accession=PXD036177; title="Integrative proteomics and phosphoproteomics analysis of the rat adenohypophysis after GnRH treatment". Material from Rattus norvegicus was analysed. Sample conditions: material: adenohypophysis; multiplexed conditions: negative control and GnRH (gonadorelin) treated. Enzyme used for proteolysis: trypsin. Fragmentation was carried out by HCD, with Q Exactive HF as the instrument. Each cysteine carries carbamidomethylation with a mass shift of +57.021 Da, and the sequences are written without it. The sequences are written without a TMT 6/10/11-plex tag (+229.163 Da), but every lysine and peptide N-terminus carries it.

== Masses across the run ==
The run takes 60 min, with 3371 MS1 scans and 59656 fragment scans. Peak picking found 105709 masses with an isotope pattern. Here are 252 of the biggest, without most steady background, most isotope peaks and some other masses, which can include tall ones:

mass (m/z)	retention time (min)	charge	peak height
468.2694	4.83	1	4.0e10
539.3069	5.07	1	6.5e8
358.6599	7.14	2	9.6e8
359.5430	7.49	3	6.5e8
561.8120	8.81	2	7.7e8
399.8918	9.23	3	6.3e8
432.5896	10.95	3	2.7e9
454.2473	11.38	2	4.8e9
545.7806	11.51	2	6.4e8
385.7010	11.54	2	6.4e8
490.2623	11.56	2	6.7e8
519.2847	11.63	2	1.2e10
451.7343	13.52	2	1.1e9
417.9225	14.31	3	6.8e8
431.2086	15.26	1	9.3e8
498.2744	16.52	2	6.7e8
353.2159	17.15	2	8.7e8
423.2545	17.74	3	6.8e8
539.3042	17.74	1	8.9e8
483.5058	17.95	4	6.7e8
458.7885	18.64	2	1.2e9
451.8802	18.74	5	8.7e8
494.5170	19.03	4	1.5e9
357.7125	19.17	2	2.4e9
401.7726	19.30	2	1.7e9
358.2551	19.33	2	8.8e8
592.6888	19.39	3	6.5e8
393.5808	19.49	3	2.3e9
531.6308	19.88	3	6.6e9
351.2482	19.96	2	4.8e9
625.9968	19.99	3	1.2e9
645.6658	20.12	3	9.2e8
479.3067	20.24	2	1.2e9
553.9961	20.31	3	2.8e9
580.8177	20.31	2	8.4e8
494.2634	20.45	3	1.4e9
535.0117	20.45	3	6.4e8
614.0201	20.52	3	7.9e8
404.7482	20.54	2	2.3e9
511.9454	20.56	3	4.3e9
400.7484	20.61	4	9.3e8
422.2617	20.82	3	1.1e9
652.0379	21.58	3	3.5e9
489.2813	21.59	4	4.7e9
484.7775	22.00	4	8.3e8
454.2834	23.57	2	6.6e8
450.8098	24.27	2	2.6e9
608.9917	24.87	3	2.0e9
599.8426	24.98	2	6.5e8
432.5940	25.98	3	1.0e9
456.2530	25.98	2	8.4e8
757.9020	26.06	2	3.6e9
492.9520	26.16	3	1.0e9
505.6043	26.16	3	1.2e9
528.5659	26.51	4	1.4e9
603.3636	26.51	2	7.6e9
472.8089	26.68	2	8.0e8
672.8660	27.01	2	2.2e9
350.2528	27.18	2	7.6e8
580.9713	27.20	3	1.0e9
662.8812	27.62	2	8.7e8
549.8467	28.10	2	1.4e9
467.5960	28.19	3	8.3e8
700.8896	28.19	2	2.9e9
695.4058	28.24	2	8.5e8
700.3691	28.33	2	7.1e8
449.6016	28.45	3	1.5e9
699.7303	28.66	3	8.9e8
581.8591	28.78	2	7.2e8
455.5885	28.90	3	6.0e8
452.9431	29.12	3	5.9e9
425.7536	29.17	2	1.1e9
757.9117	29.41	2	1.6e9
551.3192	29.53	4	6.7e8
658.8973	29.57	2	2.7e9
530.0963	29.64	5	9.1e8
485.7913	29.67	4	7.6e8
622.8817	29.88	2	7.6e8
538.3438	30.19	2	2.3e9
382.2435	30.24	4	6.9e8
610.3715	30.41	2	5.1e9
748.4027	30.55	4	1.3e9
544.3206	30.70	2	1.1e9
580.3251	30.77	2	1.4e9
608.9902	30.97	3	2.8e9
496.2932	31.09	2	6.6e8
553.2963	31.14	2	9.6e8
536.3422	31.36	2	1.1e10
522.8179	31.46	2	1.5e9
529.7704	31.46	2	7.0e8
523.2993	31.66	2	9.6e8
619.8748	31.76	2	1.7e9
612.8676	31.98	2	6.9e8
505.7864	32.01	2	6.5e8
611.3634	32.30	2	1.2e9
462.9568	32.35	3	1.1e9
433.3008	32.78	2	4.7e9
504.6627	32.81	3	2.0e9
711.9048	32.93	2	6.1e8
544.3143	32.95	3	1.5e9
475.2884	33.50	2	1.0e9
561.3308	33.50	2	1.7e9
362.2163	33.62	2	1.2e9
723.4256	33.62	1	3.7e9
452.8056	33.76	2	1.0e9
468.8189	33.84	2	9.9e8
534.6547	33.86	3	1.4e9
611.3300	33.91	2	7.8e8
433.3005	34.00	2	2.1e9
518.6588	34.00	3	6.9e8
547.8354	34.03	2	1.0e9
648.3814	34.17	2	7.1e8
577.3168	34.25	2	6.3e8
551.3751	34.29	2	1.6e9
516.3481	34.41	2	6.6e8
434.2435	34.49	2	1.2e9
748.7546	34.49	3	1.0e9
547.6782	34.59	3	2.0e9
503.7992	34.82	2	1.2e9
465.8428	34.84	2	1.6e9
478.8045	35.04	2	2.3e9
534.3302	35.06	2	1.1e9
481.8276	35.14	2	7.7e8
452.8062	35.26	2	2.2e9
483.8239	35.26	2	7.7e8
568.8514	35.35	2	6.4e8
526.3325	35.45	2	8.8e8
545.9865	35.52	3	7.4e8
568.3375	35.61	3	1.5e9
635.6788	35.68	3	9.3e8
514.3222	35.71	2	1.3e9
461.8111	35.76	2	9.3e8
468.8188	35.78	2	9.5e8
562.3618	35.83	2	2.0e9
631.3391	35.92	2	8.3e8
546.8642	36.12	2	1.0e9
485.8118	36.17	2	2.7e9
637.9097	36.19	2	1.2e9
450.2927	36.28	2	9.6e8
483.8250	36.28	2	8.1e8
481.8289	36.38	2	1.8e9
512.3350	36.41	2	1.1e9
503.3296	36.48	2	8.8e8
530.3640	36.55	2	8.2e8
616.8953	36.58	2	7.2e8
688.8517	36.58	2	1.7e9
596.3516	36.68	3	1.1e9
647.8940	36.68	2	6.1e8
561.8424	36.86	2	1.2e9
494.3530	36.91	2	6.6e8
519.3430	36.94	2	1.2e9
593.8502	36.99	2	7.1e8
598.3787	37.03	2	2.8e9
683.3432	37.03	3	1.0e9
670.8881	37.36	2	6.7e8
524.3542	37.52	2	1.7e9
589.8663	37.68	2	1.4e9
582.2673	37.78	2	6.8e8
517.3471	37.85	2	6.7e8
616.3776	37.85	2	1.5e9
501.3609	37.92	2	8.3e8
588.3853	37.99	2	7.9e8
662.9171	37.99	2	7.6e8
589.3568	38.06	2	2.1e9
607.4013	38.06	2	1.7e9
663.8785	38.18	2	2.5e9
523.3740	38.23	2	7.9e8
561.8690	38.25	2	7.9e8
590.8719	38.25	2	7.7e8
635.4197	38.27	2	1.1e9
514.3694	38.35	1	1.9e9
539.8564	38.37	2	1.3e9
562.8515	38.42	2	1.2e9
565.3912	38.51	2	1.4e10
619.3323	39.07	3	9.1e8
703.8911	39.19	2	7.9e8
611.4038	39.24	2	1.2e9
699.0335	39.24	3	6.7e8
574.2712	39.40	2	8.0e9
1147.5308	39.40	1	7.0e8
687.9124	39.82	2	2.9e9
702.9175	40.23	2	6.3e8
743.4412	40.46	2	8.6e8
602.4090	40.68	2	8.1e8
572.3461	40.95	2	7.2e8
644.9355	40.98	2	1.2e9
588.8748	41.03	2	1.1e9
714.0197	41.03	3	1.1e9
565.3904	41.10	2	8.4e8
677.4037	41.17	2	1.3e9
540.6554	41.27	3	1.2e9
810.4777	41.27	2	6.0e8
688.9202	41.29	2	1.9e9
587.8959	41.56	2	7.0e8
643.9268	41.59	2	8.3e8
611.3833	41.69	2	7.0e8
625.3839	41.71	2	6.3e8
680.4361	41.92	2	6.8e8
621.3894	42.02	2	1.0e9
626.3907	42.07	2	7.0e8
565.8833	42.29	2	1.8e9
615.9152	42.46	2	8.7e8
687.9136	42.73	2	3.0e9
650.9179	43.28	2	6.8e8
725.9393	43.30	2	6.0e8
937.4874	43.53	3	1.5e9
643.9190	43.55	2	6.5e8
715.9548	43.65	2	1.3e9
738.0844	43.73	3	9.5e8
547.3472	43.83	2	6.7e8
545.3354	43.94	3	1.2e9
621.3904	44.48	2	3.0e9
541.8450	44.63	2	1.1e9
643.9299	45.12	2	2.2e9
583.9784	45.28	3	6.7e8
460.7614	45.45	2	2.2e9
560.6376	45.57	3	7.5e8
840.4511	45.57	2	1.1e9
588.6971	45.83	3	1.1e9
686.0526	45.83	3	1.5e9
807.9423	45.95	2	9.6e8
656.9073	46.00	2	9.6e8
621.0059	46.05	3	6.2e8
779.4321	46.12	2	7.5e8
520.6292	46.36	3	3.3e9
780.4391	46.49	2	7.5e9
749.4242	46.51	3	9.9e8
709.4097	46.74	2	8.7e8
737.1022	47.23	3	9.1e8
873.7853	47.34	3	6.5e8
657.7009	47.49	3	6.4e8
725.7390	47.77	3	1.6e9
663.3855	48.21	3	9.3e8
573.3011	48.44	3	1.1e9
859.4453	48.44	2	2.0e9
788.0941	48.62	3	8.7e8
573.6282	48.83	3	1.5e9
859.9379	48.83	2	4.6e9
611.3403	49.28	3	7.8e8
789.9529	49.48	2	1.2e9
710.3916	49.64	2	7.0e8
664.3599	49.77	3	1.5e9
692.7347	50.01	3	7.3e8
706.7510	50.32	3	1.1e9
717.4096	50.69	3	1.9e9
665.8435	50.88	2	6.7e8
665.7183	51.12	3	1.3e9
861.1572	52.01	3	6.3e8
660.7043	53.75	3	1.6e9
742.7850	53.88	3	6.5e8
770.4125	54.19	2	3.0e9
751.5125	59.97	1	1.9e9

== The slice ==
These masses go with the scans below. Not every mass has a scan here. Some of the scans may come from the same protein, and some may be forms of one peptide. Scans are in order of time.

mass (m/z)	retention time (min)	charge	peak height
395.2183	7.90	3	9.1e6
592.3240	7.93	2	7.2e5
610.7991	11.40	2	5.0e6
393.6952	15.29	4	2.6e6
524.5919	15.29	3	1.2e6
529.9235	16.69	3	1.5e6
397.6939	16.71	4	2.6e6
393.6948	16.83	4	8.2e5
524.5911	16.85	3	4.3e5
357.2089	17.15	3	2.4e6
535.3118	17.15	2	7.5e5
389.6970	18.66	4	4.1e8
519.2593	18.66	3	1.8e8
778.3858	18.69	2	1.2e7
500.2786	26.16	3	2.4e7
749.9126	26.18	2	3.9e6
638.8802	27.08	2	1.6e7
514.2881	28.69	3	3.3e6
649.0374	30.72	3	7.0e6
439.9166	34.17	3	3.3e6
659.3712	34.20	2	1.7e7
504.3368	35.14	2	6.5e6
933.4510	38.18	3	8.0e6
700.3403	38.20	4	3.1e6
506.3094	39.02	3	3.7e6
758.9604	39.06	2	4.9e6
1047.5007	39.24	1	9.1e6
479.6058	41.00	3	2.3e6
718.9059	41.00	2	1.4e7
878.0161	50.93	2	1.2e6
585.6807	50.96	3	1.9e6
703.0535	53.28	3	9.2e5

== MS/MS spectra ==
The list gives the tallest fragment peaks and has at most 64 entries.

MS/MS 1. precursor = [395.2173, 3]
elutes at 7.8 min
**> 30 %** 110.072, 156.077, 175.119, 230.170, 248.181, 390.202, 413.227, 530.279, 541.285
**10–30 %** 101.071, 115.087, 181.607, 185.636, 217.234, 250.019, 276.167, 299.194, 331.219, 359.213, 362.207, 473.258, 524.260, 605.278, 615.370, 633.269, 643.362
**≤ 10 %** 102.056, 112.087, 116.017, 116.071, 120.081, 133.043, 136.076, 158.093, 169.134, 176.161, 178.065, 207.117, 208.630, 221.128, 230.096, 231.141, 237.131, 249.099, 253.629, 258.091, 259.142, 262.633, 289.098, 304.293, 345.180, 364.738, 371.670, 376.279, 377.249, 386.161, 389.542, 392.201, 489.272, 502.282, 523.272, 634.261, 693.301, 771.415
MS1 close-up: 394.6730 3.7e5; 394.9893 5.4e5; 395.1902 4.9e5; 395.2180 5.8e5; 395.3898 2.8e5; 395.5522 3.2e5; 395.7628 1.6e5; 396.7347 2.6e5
Fragment matches: imm Q = 101.071; imm E = 102.056; imm H = 110.072; imm R-NH3 = 112.087; y1-NH3 = 158.093; y1 = 175.119; y3++ = 207.117; cleaved tag = 230.170; y2-NH3 = 259.142; y4-NH3++ = 262.633; y2 = 276.167; a1 = 331.219; b1 = 359.213; precursor-NH3+++ = 389.542; y3 = 413.227; b2 = 473.258; a3 = 502.282; y4-H2O = 523.272; y4-NH3 = 524.260; b3 = 530.279; y4 = 541.285; a4 = 615.370; b4 = 643.362; b5 = 771.415
Suggested sequence: ENGLQHTR (confidence 99%)

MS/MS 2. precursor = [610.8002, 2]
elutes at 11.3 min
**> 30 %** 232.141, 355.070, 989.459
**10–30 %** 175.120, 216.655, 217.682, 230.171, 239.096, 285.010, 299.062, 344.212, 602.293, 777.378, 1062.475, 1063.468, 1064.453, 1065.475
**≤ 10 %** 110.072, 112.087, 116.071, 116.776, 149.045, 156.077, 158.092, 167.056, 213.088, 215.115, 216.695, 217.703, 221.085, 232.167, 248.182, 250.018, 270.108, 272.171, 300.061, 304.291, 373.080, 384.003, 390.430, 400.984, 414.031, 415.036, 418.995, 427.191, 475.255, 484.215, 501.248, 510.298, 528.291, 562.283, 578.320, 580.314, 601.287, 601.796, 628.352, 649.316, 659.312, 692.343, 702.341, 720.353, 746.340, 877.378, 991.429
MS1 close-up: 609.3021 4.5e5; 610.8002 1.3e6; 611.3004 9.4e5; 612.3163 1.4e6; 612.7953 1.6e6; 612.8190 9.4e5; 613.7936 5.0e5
Fragment matches: imm R-NH3 = 112.087; y1-NH3 = 158.092; y1 = 175.120; y2-NH3 = 215.115; cleaved tag = 230.171; y2 = 232.141; internal GPD = 270.108; b1 = 344.212; y4-NH3 = 427.191; b2 = 475.255; y5-NH3 = 484.215; y5 = 501.248; b3 = 562.283; precursor-H2O++ = 601.796; precursor-NH3++ = 602.293; b4 = 649.316; y7 = 659.312; b5-H2O = 702.341; b5 = 720.353; y8 = 746.340; b6 = 777.378; y9 = 877.378; b8 = 989.459
Suggested sequence: NMSSAGPDGR (confidence 99%)

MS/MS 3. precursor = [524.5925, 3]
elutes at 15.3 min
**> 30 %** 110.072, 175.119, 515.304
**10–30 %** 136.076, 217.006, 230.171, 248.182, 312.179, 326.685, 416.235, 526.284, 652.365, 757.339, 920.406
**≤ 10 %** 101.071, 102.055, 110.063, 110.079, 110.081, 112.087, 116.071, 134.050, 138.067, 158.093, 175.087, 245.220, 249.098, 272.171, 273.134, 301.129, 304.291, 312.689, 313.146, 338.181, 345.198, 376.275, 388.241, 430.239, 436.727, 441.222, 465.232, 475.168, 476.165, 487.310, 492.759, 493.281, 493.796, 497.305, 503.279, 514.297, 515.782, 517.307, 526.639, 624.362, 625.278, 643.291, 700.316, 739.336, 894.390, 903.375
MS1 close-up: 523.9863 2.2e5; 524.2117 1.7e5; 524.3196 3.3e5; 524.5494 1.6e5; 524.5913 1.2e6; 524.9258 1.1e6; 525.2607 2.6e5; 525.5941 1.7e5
Fragment matches: imm E = 102.055; imm H = 110.072; imm R-NH3 = 112.087; imm Y = 136.076; y1-NH3 = 158.093; y1 = 175.119; cleaved tag = 230.171; internal HY-CO = 273.134; internal HY = 301.129; y2 = 312.179; y4-H2O++ = 313.146; b4++ = 326.685; b1 = 345.198; a2 = 388.241; b2 = 416.235; b6++ = 436.727; y3 = 441.222; a3 = 487.310; b3 = 515.304; y4 = 643.291; b4 = 652.365; y5 = 700.316; y6 = 757.339; y7-NH3 = 903.375; y7 = 920.406
Suggested sequence: DAVHYGGW[Oxidation]EHR (confidence 90%)

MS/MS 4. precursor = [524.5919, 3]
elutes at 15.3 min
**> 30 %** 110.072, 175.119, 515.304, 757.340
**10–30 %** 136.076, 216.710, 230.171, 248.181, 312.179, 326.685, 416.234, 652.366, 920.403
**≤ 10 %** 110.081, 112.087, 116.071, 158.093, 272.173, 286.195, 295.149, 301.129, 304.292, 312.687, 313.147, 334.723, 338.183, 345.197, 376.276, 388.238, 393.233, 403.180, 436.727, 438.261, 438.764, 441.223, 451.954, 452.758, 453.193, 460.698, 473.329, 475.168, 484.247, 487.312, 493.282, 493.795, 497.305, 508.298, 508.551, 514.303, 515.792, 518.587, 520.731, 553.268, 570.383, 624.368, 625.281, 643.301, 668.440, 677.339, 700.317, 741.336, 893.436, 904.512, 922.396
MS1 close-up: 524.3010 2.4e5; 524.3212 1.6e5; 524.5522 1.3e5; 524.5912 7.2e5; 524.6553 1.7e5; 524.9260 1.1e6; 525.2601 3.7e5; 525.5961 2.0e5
Same precursor as scan 3 and at about the same time. Shared peaks include scan 3's b6++, y1, y2, y3, y4, y5, y6 and y7.
Fragment matches: imm H = 110.072; imm R-NH3 = 112.087; imm Y = 136.076; y1-NH3 = 158.093; y1 = 175.119; cleaved tag = 230.171; y2-NH3 = 295.149; internal HY = 301.129; y2 = 312.179; y4-H2O++ = 313.147; b4++ = 326.685; b1 = 345.197; a2 = 388.238; b2 = 416.234; b6++ = 436.727; y3 = 441.223; a3 = 487.312; b3 = 515.304; precursor-H2O+++ = 518.587; a4 = 624.368; y4-H2O = 625.281; y4 = 643.301; b4 = 652.366; y5 = 700.317; y6 = 757.340; y7 = 920.403
Suggested sequence: DAVHYGGW[Oxidation]EHR (confidence 90%)

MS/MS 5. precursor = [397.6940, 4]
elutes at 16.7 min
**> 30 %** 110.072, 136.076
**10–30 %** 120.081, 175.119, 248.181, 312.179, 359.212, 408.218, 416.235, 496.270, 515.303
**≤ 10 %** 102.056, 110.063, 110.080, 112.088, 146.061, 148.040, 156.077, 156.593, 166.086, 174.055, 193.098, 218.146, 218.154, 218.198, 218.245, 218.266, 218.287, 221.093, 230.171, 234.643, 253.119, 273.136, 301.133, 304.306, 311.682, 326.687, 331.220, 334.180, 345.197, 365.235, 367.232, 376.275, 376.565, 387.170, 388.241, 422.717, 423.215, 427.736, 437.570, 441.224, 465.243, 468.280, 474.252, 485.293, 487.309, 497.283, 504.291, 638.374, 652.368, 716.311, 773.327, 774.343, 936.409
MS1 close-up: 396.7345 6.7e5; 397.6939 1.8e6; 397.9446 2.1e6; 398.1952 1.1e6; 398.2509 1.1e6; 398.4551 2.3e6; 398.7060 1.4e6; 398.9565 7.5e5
Compared with scan 3, this peptide measures about 15.99 Da heavier. Recurring here: scan 3's b1, b2, b3, b4, b4++, y1, y2 and y3. Moved by the same mass: scan 3's y5 to 716.311, y6 to 773.327, y7 to 936.409.
Fragment matches: imm E = 102.056; imm H = 110.072; imm R-NH3 = 112.088; imm Y = 136.076; y2++ = 156.593; y1 = 175.119; internal YG-CO = 193.098; internal YG = 221.093; cleaved tag = 230.171; internal HY-CO = 273.136; internal HY = 301.133; y2 = 312.179; b4++ = 326.687; b1 = 345.197; y6++ = 387.170; a2 = 388.241; b5++ = 408.218; b2 = 416.235; y3-H2O = 423.215; y3 = 441.224; b7++ = 465.243; a3 = 487.309; b3 = 515.303; b4 = 652.368; y5 = 716.311; y6 = 773.327; y7 = 936.409
Suggested sequence: DAVHYGGW[Dioxidation]EHR (confidence 90%)

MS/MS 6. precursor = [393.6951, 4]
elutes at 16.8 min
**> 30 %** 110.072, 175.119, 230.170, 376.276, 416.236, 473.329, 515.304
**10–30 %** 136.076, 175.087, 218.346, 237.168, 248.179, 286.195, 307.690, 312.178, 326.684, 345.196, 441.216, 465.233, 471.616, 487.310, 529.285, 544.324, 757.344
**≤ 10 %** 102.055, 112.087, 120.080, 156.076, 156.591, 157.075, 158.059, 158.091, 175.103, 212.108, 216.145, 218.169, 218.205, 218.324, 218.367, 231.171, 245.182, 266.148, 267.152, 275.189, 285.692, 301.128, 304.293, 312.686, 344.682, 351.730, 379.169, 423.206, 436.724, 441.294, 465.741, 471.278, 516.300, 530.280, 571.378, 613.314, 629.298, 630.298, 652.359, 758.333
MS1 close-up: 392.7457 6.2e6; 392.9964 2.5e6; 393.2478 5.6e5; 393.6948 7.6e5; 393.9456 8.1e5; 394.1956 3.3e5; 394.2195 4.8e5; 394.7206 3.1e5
Same neutral mass as scan 4, in a different charge state, but 2 min later. Recurring here: that scan's b3, b4, b4++, b6++, y1, y2, y3 and y6.
Fragment matches: imm E = 102.055; imm H = 110.072; imm R-NH3 = 112.087; imm Y = 136.076; y2++ = 156.591; y1-NH3 = 158.091; y1 = 175.119; y3-H2O++ = 212.108; cleaved tag = 230.170; internal HY = 301.128; y2 = 312.178; b4++ = 326.684; b1 = 345.196; y6++ = 379.169; b2 = 416.236; y3-H2O = 423.206; b6++ = 436.724; y3 = 441.216; b7++ = 465.233; a3 = 487.310; b3 = 515.304; b4 = 652.359; y6 = 757.344
Suggested sequence: DAVHYGGW[Oxidation]EHR (confidence 90%)

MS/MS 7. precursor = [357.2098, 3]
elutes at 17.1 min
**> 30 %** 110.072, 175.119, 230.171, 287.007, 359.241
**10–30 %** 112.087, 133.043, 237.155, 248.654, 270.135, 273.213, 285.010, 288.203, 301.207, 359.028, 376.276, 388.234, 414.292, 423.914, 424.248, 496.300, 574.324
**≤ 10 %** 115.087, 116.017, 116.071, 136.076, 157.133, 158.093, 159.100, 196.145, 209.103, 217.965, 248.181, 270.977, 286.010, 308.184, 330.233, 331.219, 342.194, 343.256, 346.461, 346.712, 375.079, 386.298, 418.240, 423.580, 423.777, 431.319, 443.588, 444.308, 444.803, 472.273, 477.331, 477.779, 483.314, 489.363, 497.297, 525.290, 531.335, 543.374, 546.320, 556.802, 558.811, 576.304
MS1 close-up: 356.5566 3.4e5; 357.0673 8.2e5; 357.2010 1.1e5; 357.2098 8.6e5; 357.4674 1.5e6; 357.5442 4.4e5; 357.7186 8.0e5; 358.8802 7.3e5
Fragment matches: imm H = 110.072; imm R-NH3 = 112.087; imm C(cam) = 133.043; y1-NH3 = 158.093; y1 = 175.119; internal HA = 209.103; cleaved tag = 230.171; y4++ = 248.654; a1 = 273.213; y2 = 288.203; b1 = 301.207; y3 = 359.241; a2 = 386.298; b2 = 414.292; y4 = 496.300; b3 = 574.324
Suggested sequence: ALCHALR (confidence 99%)

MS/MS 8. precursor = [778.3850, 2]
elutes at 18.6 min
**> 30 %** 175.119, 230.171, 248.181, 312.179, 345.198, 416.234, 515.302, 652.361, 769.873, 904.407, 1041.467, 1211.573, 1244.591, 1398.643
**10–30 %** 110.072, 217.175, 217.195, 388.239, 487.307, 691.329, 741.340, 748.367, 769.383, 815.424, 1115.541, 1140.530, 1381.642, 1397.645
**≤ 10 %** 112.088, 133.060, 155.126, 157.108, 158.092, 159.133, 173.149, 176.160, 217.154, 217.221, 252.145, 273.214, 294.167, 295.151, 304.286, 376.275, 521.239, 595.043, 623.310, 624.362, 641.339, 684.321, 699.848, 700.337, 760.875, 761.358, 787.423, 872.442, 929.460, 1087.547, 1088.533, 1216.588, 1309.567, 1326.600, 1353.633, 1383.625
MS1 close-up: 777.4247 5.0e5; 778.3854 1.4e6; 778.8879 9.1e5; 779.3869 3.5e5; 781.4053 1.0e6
Relative to scan 6, the neutral mass is about 16.00 Da lighter. Recurring here: that scan's b1, b2, b3, b4, y1 and y2. Moved by the same mass: scan 6's y6 to 741.340.
Fragment matches: imm H = 110.072; imm R-NH3 = 112.088; y1-H2O = 157.108; y1-NH3 = 158.092; y1 = 175.119; cleaved tag = 230.171; y2-H2O = 294.167; y2-NH3 = 295.151; y2 = 312.179; b1 = 345.198; a2 = 388.239; b2 = 416.234; a3 = 487.307; b3 = 515.302; y8++ = 521.239; b4 = 652.361; y5 = 684.321; b10++ = 691.329; y6 = 741.340; precursor-H2O++ = 769.383; precursor-NH3++ = 769.873; b5 = 815.424; b6 = 872.442; y7 = 904.407; b7 = 929.460; y8 = 1041.467; a8 = 1087.547; b8 = 1115.541; y9 = 1140.530; y10 = 1211.573; a9 = 1216.588; b9 = 1244.591; b10 = 1381.642
Suggested sequence: DAVHYGGWEHR (confidence 99%)

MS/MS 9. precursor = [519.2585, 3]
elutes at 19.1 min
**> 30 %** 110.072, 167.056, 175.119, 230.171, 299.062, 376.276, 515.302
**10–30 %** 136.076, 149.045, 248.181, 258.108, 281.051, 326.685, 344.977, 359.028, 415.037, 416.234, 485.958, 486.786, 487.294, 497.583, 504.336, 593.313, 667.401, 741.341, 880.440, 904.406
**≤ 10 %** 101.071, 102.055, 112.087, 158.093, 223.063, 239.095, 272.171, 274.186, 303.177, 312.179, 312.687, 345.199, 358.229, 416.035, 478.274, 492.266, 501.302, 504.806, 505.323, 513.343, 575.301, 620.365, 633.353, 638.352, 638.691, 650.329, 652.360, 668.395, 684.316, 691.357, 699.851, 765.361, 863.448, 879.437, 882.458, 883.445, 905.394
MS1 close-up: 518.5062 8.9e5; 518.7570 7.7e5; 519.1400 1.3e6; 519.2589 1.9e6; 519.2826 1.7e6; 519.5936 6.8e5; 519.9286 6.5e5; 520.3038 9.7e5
Same neutral mass as scan 8, in a different charge state and at about the same time. Recurring here: scan 8's b2, b3, b4, y1, y2, y5, y6 and y7.
Fragment matches: imm E = 102.055; imm H = 110.072; imm R-NH3 = 112.087; imm Y = 136.076; y1-NH3 = 158.093; y1 = 175.119; cleaved tag = 230.171; y2 = 312.179; b4++ = 326.685; b1 = 345.199; b2 = 416.234; b3 = 515.302; b4 = 652.360; y5 = 684.316; y6 = 741.341; y7 = 904.406
Suggested sequence: DAVHYGGWEHR (confidence 99%)

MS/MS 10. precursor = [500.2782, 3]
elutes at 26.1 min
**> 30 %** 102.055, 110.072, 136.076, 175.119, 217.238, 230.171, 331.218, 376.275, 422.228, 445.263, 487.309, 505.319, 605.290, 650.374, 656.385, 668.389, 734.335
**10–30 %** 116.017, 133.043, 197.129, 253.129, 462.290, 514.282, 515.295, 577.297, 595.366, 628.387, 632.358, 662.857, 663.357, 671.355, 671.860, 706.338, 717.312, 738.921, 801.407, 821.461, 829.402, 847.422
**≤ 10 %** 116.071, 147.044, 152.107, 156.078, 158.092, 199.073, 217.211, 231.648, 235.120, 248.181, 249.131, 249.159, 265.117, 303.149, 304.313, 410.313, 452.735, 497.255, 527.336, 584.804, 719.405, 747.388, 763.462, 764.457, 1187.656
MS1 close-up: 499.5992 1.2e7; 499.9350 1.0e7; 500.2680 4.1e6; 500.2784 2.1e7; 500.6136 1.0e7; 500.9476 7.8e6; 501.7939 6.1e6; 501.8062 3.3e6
Fragment matches: imm E = 102.055; imm H = 110.072; y1-NH3 = 158.092; y1 = 175.119; cleaved tag = 230.171; b1 = 331.218; y7++ = 422.228; b3 = 527.336; y10++ = 584.804; y5 = 595.366; a4 = 628.387; b4 = 656.385; b10++ = 662.857; b10++ iso1 = 663.357; b9 = 1187.656
Suggested sequence: TPVEPEVAIHR + a sodium ion in place of a proton (+21.982 Da) (site open) (confidence 90%)

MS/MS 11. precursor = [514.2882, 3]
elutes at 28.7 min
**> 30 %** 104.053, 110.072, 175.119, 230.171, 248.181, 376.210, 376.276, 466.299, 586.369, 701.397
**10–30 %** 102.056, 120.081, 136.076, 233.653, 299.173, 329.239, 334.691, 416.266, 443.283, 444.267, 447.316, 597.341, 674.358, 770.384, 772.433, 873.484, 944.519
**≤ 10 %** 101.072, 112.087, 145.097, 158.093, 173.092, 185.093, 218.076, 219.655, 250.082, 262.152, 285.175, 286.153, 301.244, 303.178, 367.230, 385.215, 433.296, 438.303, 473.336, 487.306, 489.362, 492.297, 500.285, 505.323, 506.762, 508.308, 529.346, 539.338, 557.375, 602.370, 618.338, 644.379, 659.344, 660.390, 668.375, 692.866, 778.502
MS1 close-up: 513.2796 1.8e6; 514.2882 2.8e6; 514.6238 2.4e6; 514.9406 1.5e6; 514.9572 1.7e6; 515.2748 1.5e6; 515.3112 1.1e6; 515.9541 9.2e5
Fragment matches: imm Q = 101.072; imm M = 104.053; imm H = 110.072; imm R-NH3 = 112.087; internal AT-CO = 145.097; y1-NH3 = 158.093; internal AT = 173.092; y1 = 175.119; cleaved tag = 230.171; b2++ = 233.653; y5-NH3++ = 285.175; y2-NH3 = 286.153; b3++ = 299.173; a1 = 301.244; y2 = 303.178; b1 = 329.239; b4++ = 334.691; b5-H2O++ = 376.210; b5++ = 385.215; y3 = 416.266; a2 = 438.303; b2 = 466.299; b8++ = 506.762; y4 = 529.346; y5 = 586.369; b3 = 597.341; b4 = 668.375; y6 = 701.397; y7 = 772.433; y8 = 873.484; y9 = 944.519
Suggested sequence: VHMATADGLIQR (confidence 99%)

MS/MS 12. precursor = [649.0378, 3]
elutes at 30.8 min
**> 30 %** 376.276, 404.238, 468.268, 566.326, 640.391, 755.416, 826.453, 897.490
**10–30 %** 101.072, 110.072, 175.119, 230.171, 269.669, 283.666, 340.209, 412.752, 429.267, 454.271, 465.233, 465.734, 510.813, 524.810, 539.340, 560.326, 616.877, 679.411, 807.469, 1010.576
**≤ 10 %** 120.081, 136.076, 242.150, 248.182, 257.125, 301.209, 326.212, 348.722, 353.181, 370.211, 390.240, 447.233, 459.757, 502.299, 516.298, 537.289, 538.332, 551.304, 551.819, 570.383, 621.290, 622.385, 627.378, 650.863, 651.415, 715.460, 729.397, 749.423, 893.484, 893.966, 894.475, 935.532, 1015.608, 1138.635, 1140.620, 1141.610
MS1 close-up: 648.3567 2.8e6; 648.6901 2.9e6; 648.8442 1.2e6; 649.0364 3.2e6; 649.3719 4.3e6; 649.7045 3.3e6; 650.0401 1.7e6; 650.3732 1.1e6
Fragment matches: imm Q = 101.072; imm H = 110.072; imm Y = 136.076; cleaved tag = 230.171; internal LQ = 242.150; internal QQ = 257.125; b3++ = 283.666; b1 = 301.209; b4++ = 340.209; internal LQQ = 370.211; y1 = 376.276; b5++ = 404.238; b2 = 429.267; b6-NH3++ = 459.757; b6++ = 468.268; b7-NH3++ = 516.298; b7++ = 524.810; a3 = 538.332; y2 = 539.340; b8-NH3++ = 551.819; b8++ = 560.326; b3 = 566.326; y3 = 640.391; a4 = 651.415; b4 = 679.411; y4 = 755.416; b5 = 807.469; y5 = 826.453; y6 = 897.490; b6 = 935.532; y7 = 1010.576; y8 = 1138.635
Suggested sequence: AQHLQQLAADTYK (confidence 75%)

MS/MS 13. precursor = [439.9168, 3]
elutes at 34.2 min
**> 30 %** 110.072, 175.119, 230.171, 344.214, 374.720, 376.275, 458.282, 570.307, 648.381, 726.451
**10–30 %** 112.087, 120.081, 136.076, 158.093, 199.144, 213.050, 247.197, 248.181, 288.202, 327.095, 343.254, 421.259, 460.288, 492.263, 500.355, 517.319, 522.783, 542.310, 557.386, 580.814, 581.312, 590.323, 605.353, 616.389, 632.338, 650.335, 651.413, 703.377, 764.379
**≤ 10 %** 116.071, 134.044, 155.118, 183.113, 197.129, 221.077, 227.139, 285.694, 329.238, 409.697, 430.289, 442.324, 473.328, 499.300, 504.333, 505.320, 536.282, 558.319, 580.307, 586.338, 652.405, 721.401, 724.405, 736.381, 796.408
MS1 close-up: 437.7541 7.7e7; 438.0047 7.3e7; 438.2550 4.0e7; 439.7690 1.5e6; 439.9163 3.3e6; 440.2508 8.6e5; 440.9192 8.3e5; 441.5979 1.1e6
Fragment matches: imm R-NH3 = 112.087; y1-NH3 = 158.093; y1 = 175.119; cleaved tag = 230.171; b1 = 344.214; y6++ = 374.720; y4 = 500.355; a3 = 542.310; b3 = 570.307; b4-NH3 = 650.335
Suggested sequence: NPEPELLVR with a sodium ion in place of a proton (+21.982 Da) (unlocalised) (confidence 90%)

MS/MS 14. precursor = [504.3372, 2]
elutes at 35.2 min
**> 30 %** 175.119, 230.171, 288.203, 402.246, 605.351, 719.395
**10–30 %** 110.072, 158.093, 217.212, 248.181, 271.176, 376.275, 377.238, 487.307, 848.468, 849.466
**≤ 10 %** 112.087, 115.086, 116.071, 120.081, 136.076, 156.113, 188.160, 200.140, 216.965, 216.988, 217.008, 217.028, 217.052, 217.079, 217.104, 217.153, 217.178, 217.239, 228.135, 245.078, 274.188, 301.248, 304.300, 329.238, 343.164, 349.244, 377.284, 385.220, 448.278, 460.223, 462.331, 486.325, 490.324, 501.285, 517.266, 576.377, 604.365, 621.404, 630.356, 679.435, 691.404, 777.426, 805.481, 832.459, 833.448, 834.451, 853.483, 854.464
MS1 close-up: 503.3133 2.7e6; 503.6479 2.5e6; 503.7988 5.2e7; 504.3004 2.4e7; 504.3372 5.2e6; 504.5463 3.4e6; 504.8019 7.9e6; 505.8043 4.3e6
Fragment matches: none made
Suggested sequence: unidentified

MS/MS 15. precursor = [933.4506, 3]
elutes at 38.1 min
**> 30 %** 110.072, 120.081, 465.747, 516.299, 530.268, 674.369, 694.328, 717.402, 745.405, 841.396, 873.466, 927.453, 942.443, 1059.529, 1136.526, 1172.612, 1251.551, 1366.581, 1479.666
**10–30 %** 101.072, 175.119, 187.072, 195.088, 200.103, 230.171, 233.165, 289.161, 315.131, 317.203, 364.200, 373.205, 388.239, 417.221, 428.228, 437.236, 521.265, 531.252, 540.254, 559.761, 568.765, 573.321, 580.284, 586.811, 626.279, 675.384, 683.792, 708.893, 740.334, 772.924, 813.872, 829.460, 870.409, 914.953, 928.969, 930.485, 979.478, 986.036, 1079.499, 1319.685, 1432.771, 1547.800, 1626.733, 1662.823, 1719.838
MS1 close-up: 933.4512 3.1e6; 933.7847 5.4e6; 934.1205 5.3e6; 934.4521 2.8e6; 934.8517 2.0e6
Fragment matches: imm Q = 101.072; imm H = 110.072; imm F = 120.081; y1 = 175.119; internal GE = 187.072; internal GH = 195.088; internal AQ = 200.103; cleaved tag = 230.171; y2 = 289.161; internal QGE = 315.131; b1 = 317.203; b2 = 388.239; y3 = 417.221; b3 = 516.299; y8-H2O++ = 531.252; y8++ = 540.254; y9-H2O++ = 559.761; y9++ = 568.765; b4 = 573.321; y4 = 580.284; y10++ = 626.279; b5 = 674.369; y11++ = 683.792; y5 = 694.328; y12++ = 740.334; b6 = 745.405; y13++ = 813.872; y6 = 841.396; y14++ = 870.409; b7 = 873.466; precursor-H2O+++ = 927.453; b8 = 930.485; y7 = 942.443; b17++ = 979.478; b9 = 1059.529; y8 = 1079.499; y9 = 1136.526; b10 = 1172.612; y10 = 1251.551; b11 = 1319.685; y11 = 1366.581; b12 = 1432.771; y12 = 1479.666; b13 = 1547.800; y13 = 1626.733; b14 = 1662.823; b15 = 1719.838
Suggested sequence: SAQGTAQGELFLDDGHTFNYQNR (confidence 99%)

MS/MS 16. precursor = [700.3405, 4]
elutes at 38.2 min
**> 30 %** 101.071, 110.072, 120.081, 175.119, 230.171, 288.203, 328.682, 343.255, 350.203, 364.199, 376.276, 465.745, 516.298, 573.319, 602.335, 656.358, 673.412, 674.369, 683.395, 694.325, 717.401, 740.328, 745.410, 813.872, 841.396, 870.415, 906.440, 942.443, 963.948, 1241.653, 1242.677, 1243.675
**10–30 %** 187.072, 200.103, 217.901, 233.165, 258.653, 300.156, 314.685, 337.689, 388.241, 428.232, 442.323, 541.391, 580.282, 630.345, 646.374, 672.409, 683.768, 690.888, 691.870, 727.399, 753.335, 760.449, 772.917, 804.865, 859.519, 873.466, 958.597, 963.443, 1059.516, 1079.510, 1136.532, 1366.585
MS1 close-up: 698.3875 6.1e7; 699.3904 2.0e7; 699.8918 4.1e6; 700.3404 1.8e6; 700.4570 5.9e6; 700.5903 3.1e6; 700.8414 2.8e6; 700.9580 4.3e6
Same neutral mass as scan 15, in a different charge state and at about the same time. Shared peaks include scan 15's y6, y7, y8, y9, y11, y12++, y13++ and y14++.
Fragment matches: imm Q = 101.071; imm H = 110.072; imm F = 120.081; y1 = 175.119; internal GE = 187.072; internal AQ = 200.103; cleaved tag = 230.171; internal GEL = 300.156; b2 = 388.241; b3 = 516.298; b4 = 573.319; y4 = 580.282; a5 = 646.374; b5-H2O = 656.358; b5 = 674.369; y5 = 694.325; b6-H2O = 727.399; y12++ = 740.328; b6 = 745.410; y13-H2O++ = 804.865; y13++ = 813.872; y6 = 841.396; y14++ = 870.415; b7 = 873.466; y7 = 942.443; y16++ = 963.443; y16++ iso1 = 963.948; b9 = 1059.516; y8 = 1079.510; y9 = 1136.532; y11 = 1366.585
Suggested sequence: SAQGTAQGELFLDDGHTFNYQNR (confidence 99%)

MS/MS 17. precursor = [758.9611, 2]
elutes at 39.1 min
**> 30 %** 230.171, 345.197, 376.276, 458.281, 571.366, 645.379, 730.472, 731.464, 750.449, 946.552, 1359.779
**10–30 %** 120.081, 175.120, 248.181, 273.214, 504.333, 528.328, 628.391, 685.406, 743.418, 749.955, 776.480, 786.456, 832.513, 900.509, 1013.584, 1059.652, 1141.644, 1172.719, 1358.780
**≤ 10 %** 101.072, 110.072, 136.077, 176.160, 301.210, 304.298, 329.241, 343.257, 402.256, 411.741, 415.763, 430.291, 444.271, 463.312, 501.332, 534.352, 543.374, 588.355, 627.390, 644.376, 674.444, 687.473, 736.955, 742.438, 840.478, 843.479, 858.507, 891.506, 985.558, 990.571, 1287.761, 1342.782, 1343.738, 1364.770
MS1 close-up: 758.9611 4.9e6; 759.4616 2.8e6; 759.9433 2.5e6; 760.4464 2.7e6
Fragment matches: imm Q = 101.072; cleaved tag = 230.171; b1 = 345.197; y1 = 376.276; a2 = 430.291; b2 = 458.281; y2 = 504.333; a3 = 543.374; b3 = 571.366; y4 = 674.444; b4 = 685.406; y5 = 731.464; precursor-H2O++ = 749.955; precursor-NH3++ = 750.449; b5 = 786.456; y6 = 832.513; b6 = 843.479; y7 = 946.552; b8 = 1013.584; b9 = 1141.644; y9 = 1172.719
Suggested sequence: DLLNTGGLQK (confidence 99%)

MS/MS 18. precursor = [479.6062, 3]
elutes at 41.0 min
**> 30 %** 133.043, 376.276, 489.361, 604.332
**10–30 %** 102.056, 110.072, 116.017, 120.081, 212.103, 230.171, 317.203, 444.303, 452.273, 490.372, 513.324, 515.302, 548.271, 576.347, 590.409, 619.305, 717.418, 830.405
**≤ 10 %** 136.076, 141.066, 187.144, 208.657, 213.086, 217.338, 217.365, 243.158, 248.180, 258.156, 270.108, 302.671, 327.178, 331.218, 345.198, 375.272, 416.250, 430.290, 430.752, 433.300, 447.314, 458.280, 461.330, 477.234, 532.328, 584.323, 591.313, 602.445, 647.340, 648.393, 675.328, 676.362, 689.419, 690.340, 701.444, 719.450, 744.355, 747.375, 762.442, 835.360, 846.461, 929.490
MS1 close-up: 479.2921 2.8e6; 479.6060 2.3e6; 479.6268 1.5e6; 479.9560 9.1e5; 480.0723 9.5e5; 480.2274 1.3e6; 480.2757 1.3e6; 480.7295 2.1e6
Fragment matches: imm C(cam) = 133.043; cleaved tag = 230.171; a1 = 317.203; y6+++ = 327.178; b1 = 345.198; y1 = 376.276; a2 = 430.290; b2 = 458.280; y2 = 489.361; b3 = 515.302; y3 = 602.445; a4 = 647.340; b4 = 675.328; b5 = 835.360
Suggested sequence: DLGCCLLK (confidence 99%)

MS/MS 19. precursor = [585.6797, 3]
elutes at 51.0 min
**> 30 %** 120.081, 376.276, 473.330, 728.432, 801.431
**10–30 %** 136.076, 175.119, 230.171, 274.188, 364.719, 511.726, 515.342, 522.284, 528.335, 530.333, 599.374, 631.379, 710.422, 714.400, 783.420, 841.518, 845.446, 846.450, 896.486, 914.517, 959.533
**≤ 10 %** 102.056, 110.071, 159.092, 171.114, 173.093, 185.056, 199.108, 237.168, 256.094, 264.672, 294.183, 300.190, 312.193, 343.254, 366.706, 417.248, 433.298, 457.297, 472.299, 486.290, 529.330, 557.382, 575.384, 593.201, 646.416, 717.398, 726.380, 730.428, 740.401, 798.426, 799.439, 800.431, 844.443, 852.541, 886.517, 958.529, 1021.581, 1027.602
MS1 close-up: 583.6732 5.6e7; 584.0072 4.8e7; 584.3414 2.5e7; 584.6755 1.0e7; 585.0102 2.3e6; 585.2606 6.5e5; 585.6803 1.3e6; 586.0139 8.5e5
Fragment matches: imm E = 102.056; internal PT-CO = 171.114; y1 = 175.119; internal PT = 199.108; cleaved tag = 230.171; internal LPT-H2O = 294.183; internal LPT = 312.193; y6++ = 364.719; y3 = 417.248; b2 = 457.297; b3 = 528.335; y4 = 530.333; b4 = 599.374; y5 = 631.379; y6-H2O = 710.422; b5 = 714.400; y6 = 728.432; b6-H2O = 783.420; b6 = 801.431; y7 = 841.518; a7 = 886.517; b7 = 914.517; b8 = 1027.602
Suggested sequence: NLAADSLLPTLLER (confidence 98%)

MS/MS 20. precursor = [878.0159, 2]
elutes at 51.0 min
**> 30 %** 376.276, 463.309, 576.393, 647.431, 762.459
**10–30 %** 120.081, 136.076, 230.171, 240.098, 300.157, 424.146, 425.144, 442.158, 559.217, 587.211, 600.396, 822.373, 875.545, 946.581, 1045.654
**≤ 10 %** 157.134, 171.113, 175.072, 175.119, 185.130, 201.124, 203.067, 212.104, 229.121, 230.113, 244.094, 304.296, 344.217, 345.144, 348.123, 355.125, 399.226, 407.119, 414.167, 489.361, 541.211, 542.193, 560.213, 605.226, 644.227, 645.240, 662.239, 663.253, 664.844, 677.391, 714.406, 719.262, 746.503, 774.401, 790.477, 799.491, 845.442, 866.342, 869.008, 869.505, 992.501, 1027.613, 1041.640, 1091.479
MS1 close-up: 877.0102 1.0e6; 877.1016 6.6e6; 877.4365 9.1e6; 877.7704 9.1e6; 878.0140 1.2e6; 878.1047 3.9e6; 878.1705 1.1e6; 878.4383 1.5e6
The same neutral mass as scan 19, in a different charge state and at about the same time. Recurring here: that scan's b5, b8 and y1.
Fragment matches: y1 = 175.119; cleaved tag = 230.171; b1 = 344.217; b5 = 714.406; precursor-NH3++ = 869.505; b8 = 1027.613; y9 = 1041.640
Suggested sequence: NLAADSLLPTLLER (confidence 90%)

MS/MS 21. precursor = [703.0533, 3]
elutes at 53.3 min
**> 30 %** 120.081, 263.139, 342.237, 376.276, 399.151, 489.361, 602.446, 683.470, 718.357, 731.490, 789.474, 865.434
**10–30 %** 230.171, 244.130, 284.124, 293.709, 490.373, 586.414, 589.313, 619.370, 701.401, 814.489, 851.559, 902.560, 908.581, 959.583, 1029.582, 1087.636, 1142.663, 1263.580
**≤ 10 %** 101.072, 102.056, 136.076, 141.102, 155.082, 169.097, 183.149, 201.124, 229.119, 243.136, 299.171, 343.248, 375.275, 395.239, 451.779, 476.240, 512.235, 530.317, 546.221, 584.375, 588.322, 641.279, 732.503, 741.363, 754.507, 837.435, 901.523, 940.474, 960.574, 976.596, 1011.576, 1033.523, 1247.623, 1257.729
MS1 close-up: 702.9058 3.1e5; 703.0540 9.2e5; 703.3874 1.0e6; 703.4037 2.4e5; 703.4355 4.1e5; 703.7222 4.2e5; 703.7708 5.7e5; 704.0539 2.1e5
Fragment matches: imm E = 102.056; imm F = 120.081; internal PA-CO = 141.102; internal PA = 169.097; internal DL-CO = 201.124; internal DL = 229.119; cleaved tag = 230.171; internal IE = 243.136; internal PAD = 284.124; y1 = 376.276; internal PADD = 399.151; b2 = 476.240; y2 = 489.361; internal PADDL = 512.235; y13+++ = 588.322; y3 = 602.446; internal PADDLE = 641.279; b4 = 718.357; y4 = 731.490; a5 = 837.435; b5 = 865.434; b7 = 1033.523; b9 = 1263.580
Suggested sequence: DMIEFPADDLELLK (confidence 99%)
Probably co-isolated: LFVEALGQIGPAPPLK [z=3] - y3 = 586.414; y4 = 683.470; y5 = 754.507; b5 = 789.474; y6 = 851.559; b6 = 902.560; y7 = 908.581; b7 = 959.583; b8 = 1087.636

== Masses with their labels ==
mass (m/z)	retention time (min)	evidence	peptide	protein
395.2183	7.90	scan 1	ENGLQHTR	Pkp2 (or a close relative)
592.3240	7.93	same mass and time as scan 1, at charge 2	ENGLQHTR	Pkp2 (or a close relative)
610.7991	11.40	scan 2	NMSSAGPDGR	Pkp2 (or a close relative)
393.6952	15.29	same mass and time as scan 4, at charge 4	DAVHYGGW[Oxidation]EHR	Ganab
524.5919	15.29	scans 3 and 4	DAVHYGGW[Oxidation]EHR	Ganab
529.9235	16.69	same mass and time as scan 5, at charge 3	DAVHYGGW[Dioxidation]EHR	Ganab
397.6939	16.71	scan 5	DAVHYGGW[Dioxidation]EHR	Ganab
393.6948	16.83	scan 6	DAVHYGGW[Oxidation]EHR	Ganab
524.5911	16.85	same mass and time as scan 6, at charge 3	DAVHYGGW[Oxidation]EHR	Ganab
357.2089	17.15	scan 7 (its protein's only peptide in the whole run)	ALCHALR	Nsun5 (rests on one peptide)
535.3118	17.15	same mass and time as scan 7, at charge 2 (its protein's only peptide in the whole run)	ALCHALR	Nsun5 (rests on one peptide)
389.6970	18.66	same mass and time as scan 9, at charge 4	DAVHYGGWEHR	Ganab
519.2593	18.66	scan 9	DAVHYGGWEHR	Ganab
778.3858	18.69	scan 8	DAVHYGGWEHR	Ganab
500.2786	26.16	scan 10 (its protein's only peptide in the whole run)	TPVEPEVAIHR and a sodium ion in place of a proton (+21.982 Da), position not fixed by the fragments	Rps20 (rests on one peptide)
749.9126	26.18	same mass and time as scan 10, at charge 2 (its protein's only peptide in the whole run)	TPVEPEVAIHR plus a sodium ion in place of a proton (+21.982 Da), site not determined	Rps20 (rests on one peptide)
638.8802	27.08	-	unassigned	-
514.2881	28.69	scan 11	VHMATADGLIQR	Ganab
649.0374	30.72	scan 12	AQHLQQLAADTYK (uncertain)	-
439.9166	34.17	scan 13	NPEPELLVR plus a sodium ion in place of a proton (+21.982 Da), site not determined	Ganab
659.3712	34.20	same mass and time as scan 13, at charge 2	NPEPELLVR, carrying a sodium ion in place of a proton (+21.982 Da) at an undetermined site	Ganab
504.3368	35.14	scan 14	unassigned	-
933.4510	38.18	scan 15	SAQGTAQGELFLDDGHTFNYQNR	Ganab
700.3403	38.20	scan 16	SAQGTAQGELFLDDGHTFNYQNR	Ganab
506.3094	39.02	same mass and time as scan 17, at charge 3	DLLNTGGLQK	Pkp2 (or a close relative)
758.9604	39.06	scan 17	DLLNTGGLQK	Pkp2 (or a close relative)
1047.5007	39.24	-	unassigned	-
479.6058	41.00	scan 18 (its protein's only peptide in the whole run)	DLGCCLLK	Smpd2 (rests on one peptide)
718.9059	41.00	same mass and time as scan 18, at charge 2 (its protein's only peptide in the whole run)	DLGCCLLK	Smpd2 (rests on one peptide)
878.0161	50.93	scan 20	NLAADSLLPTLLER	Dock6
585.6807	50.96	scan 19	NLAADSLLPTLLER	Dock6
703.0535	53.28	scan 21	DMIEFPADDLELLK	Dock6

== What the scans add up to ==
- Scans 1, 2 and 17: 3 peptides of Isoform 2 of Plakophilin-2 (Pkp2, F1M7L9-2). These scans cover residues 478-487, 642-649 and 726-735 of its 795 residues. Each could also come from a close relative.
- Scans 3, 4, 5, 6, 8, 9, 11, 13, 15 and 16: 4 peptides of Glucosidase II alpha subunit (Ganab, D3ZAN3). These scans cover residues 581-591, 601-612, 676-684 and 857-879 of its 966 residues.
- Scans 19, 20 and 21: 2 peptides of Dedicator of cytokinesis 6 (Dock6, A0A8I6ANH8). These scans cover residues 74-87 and 196-209 of its 2117 residues.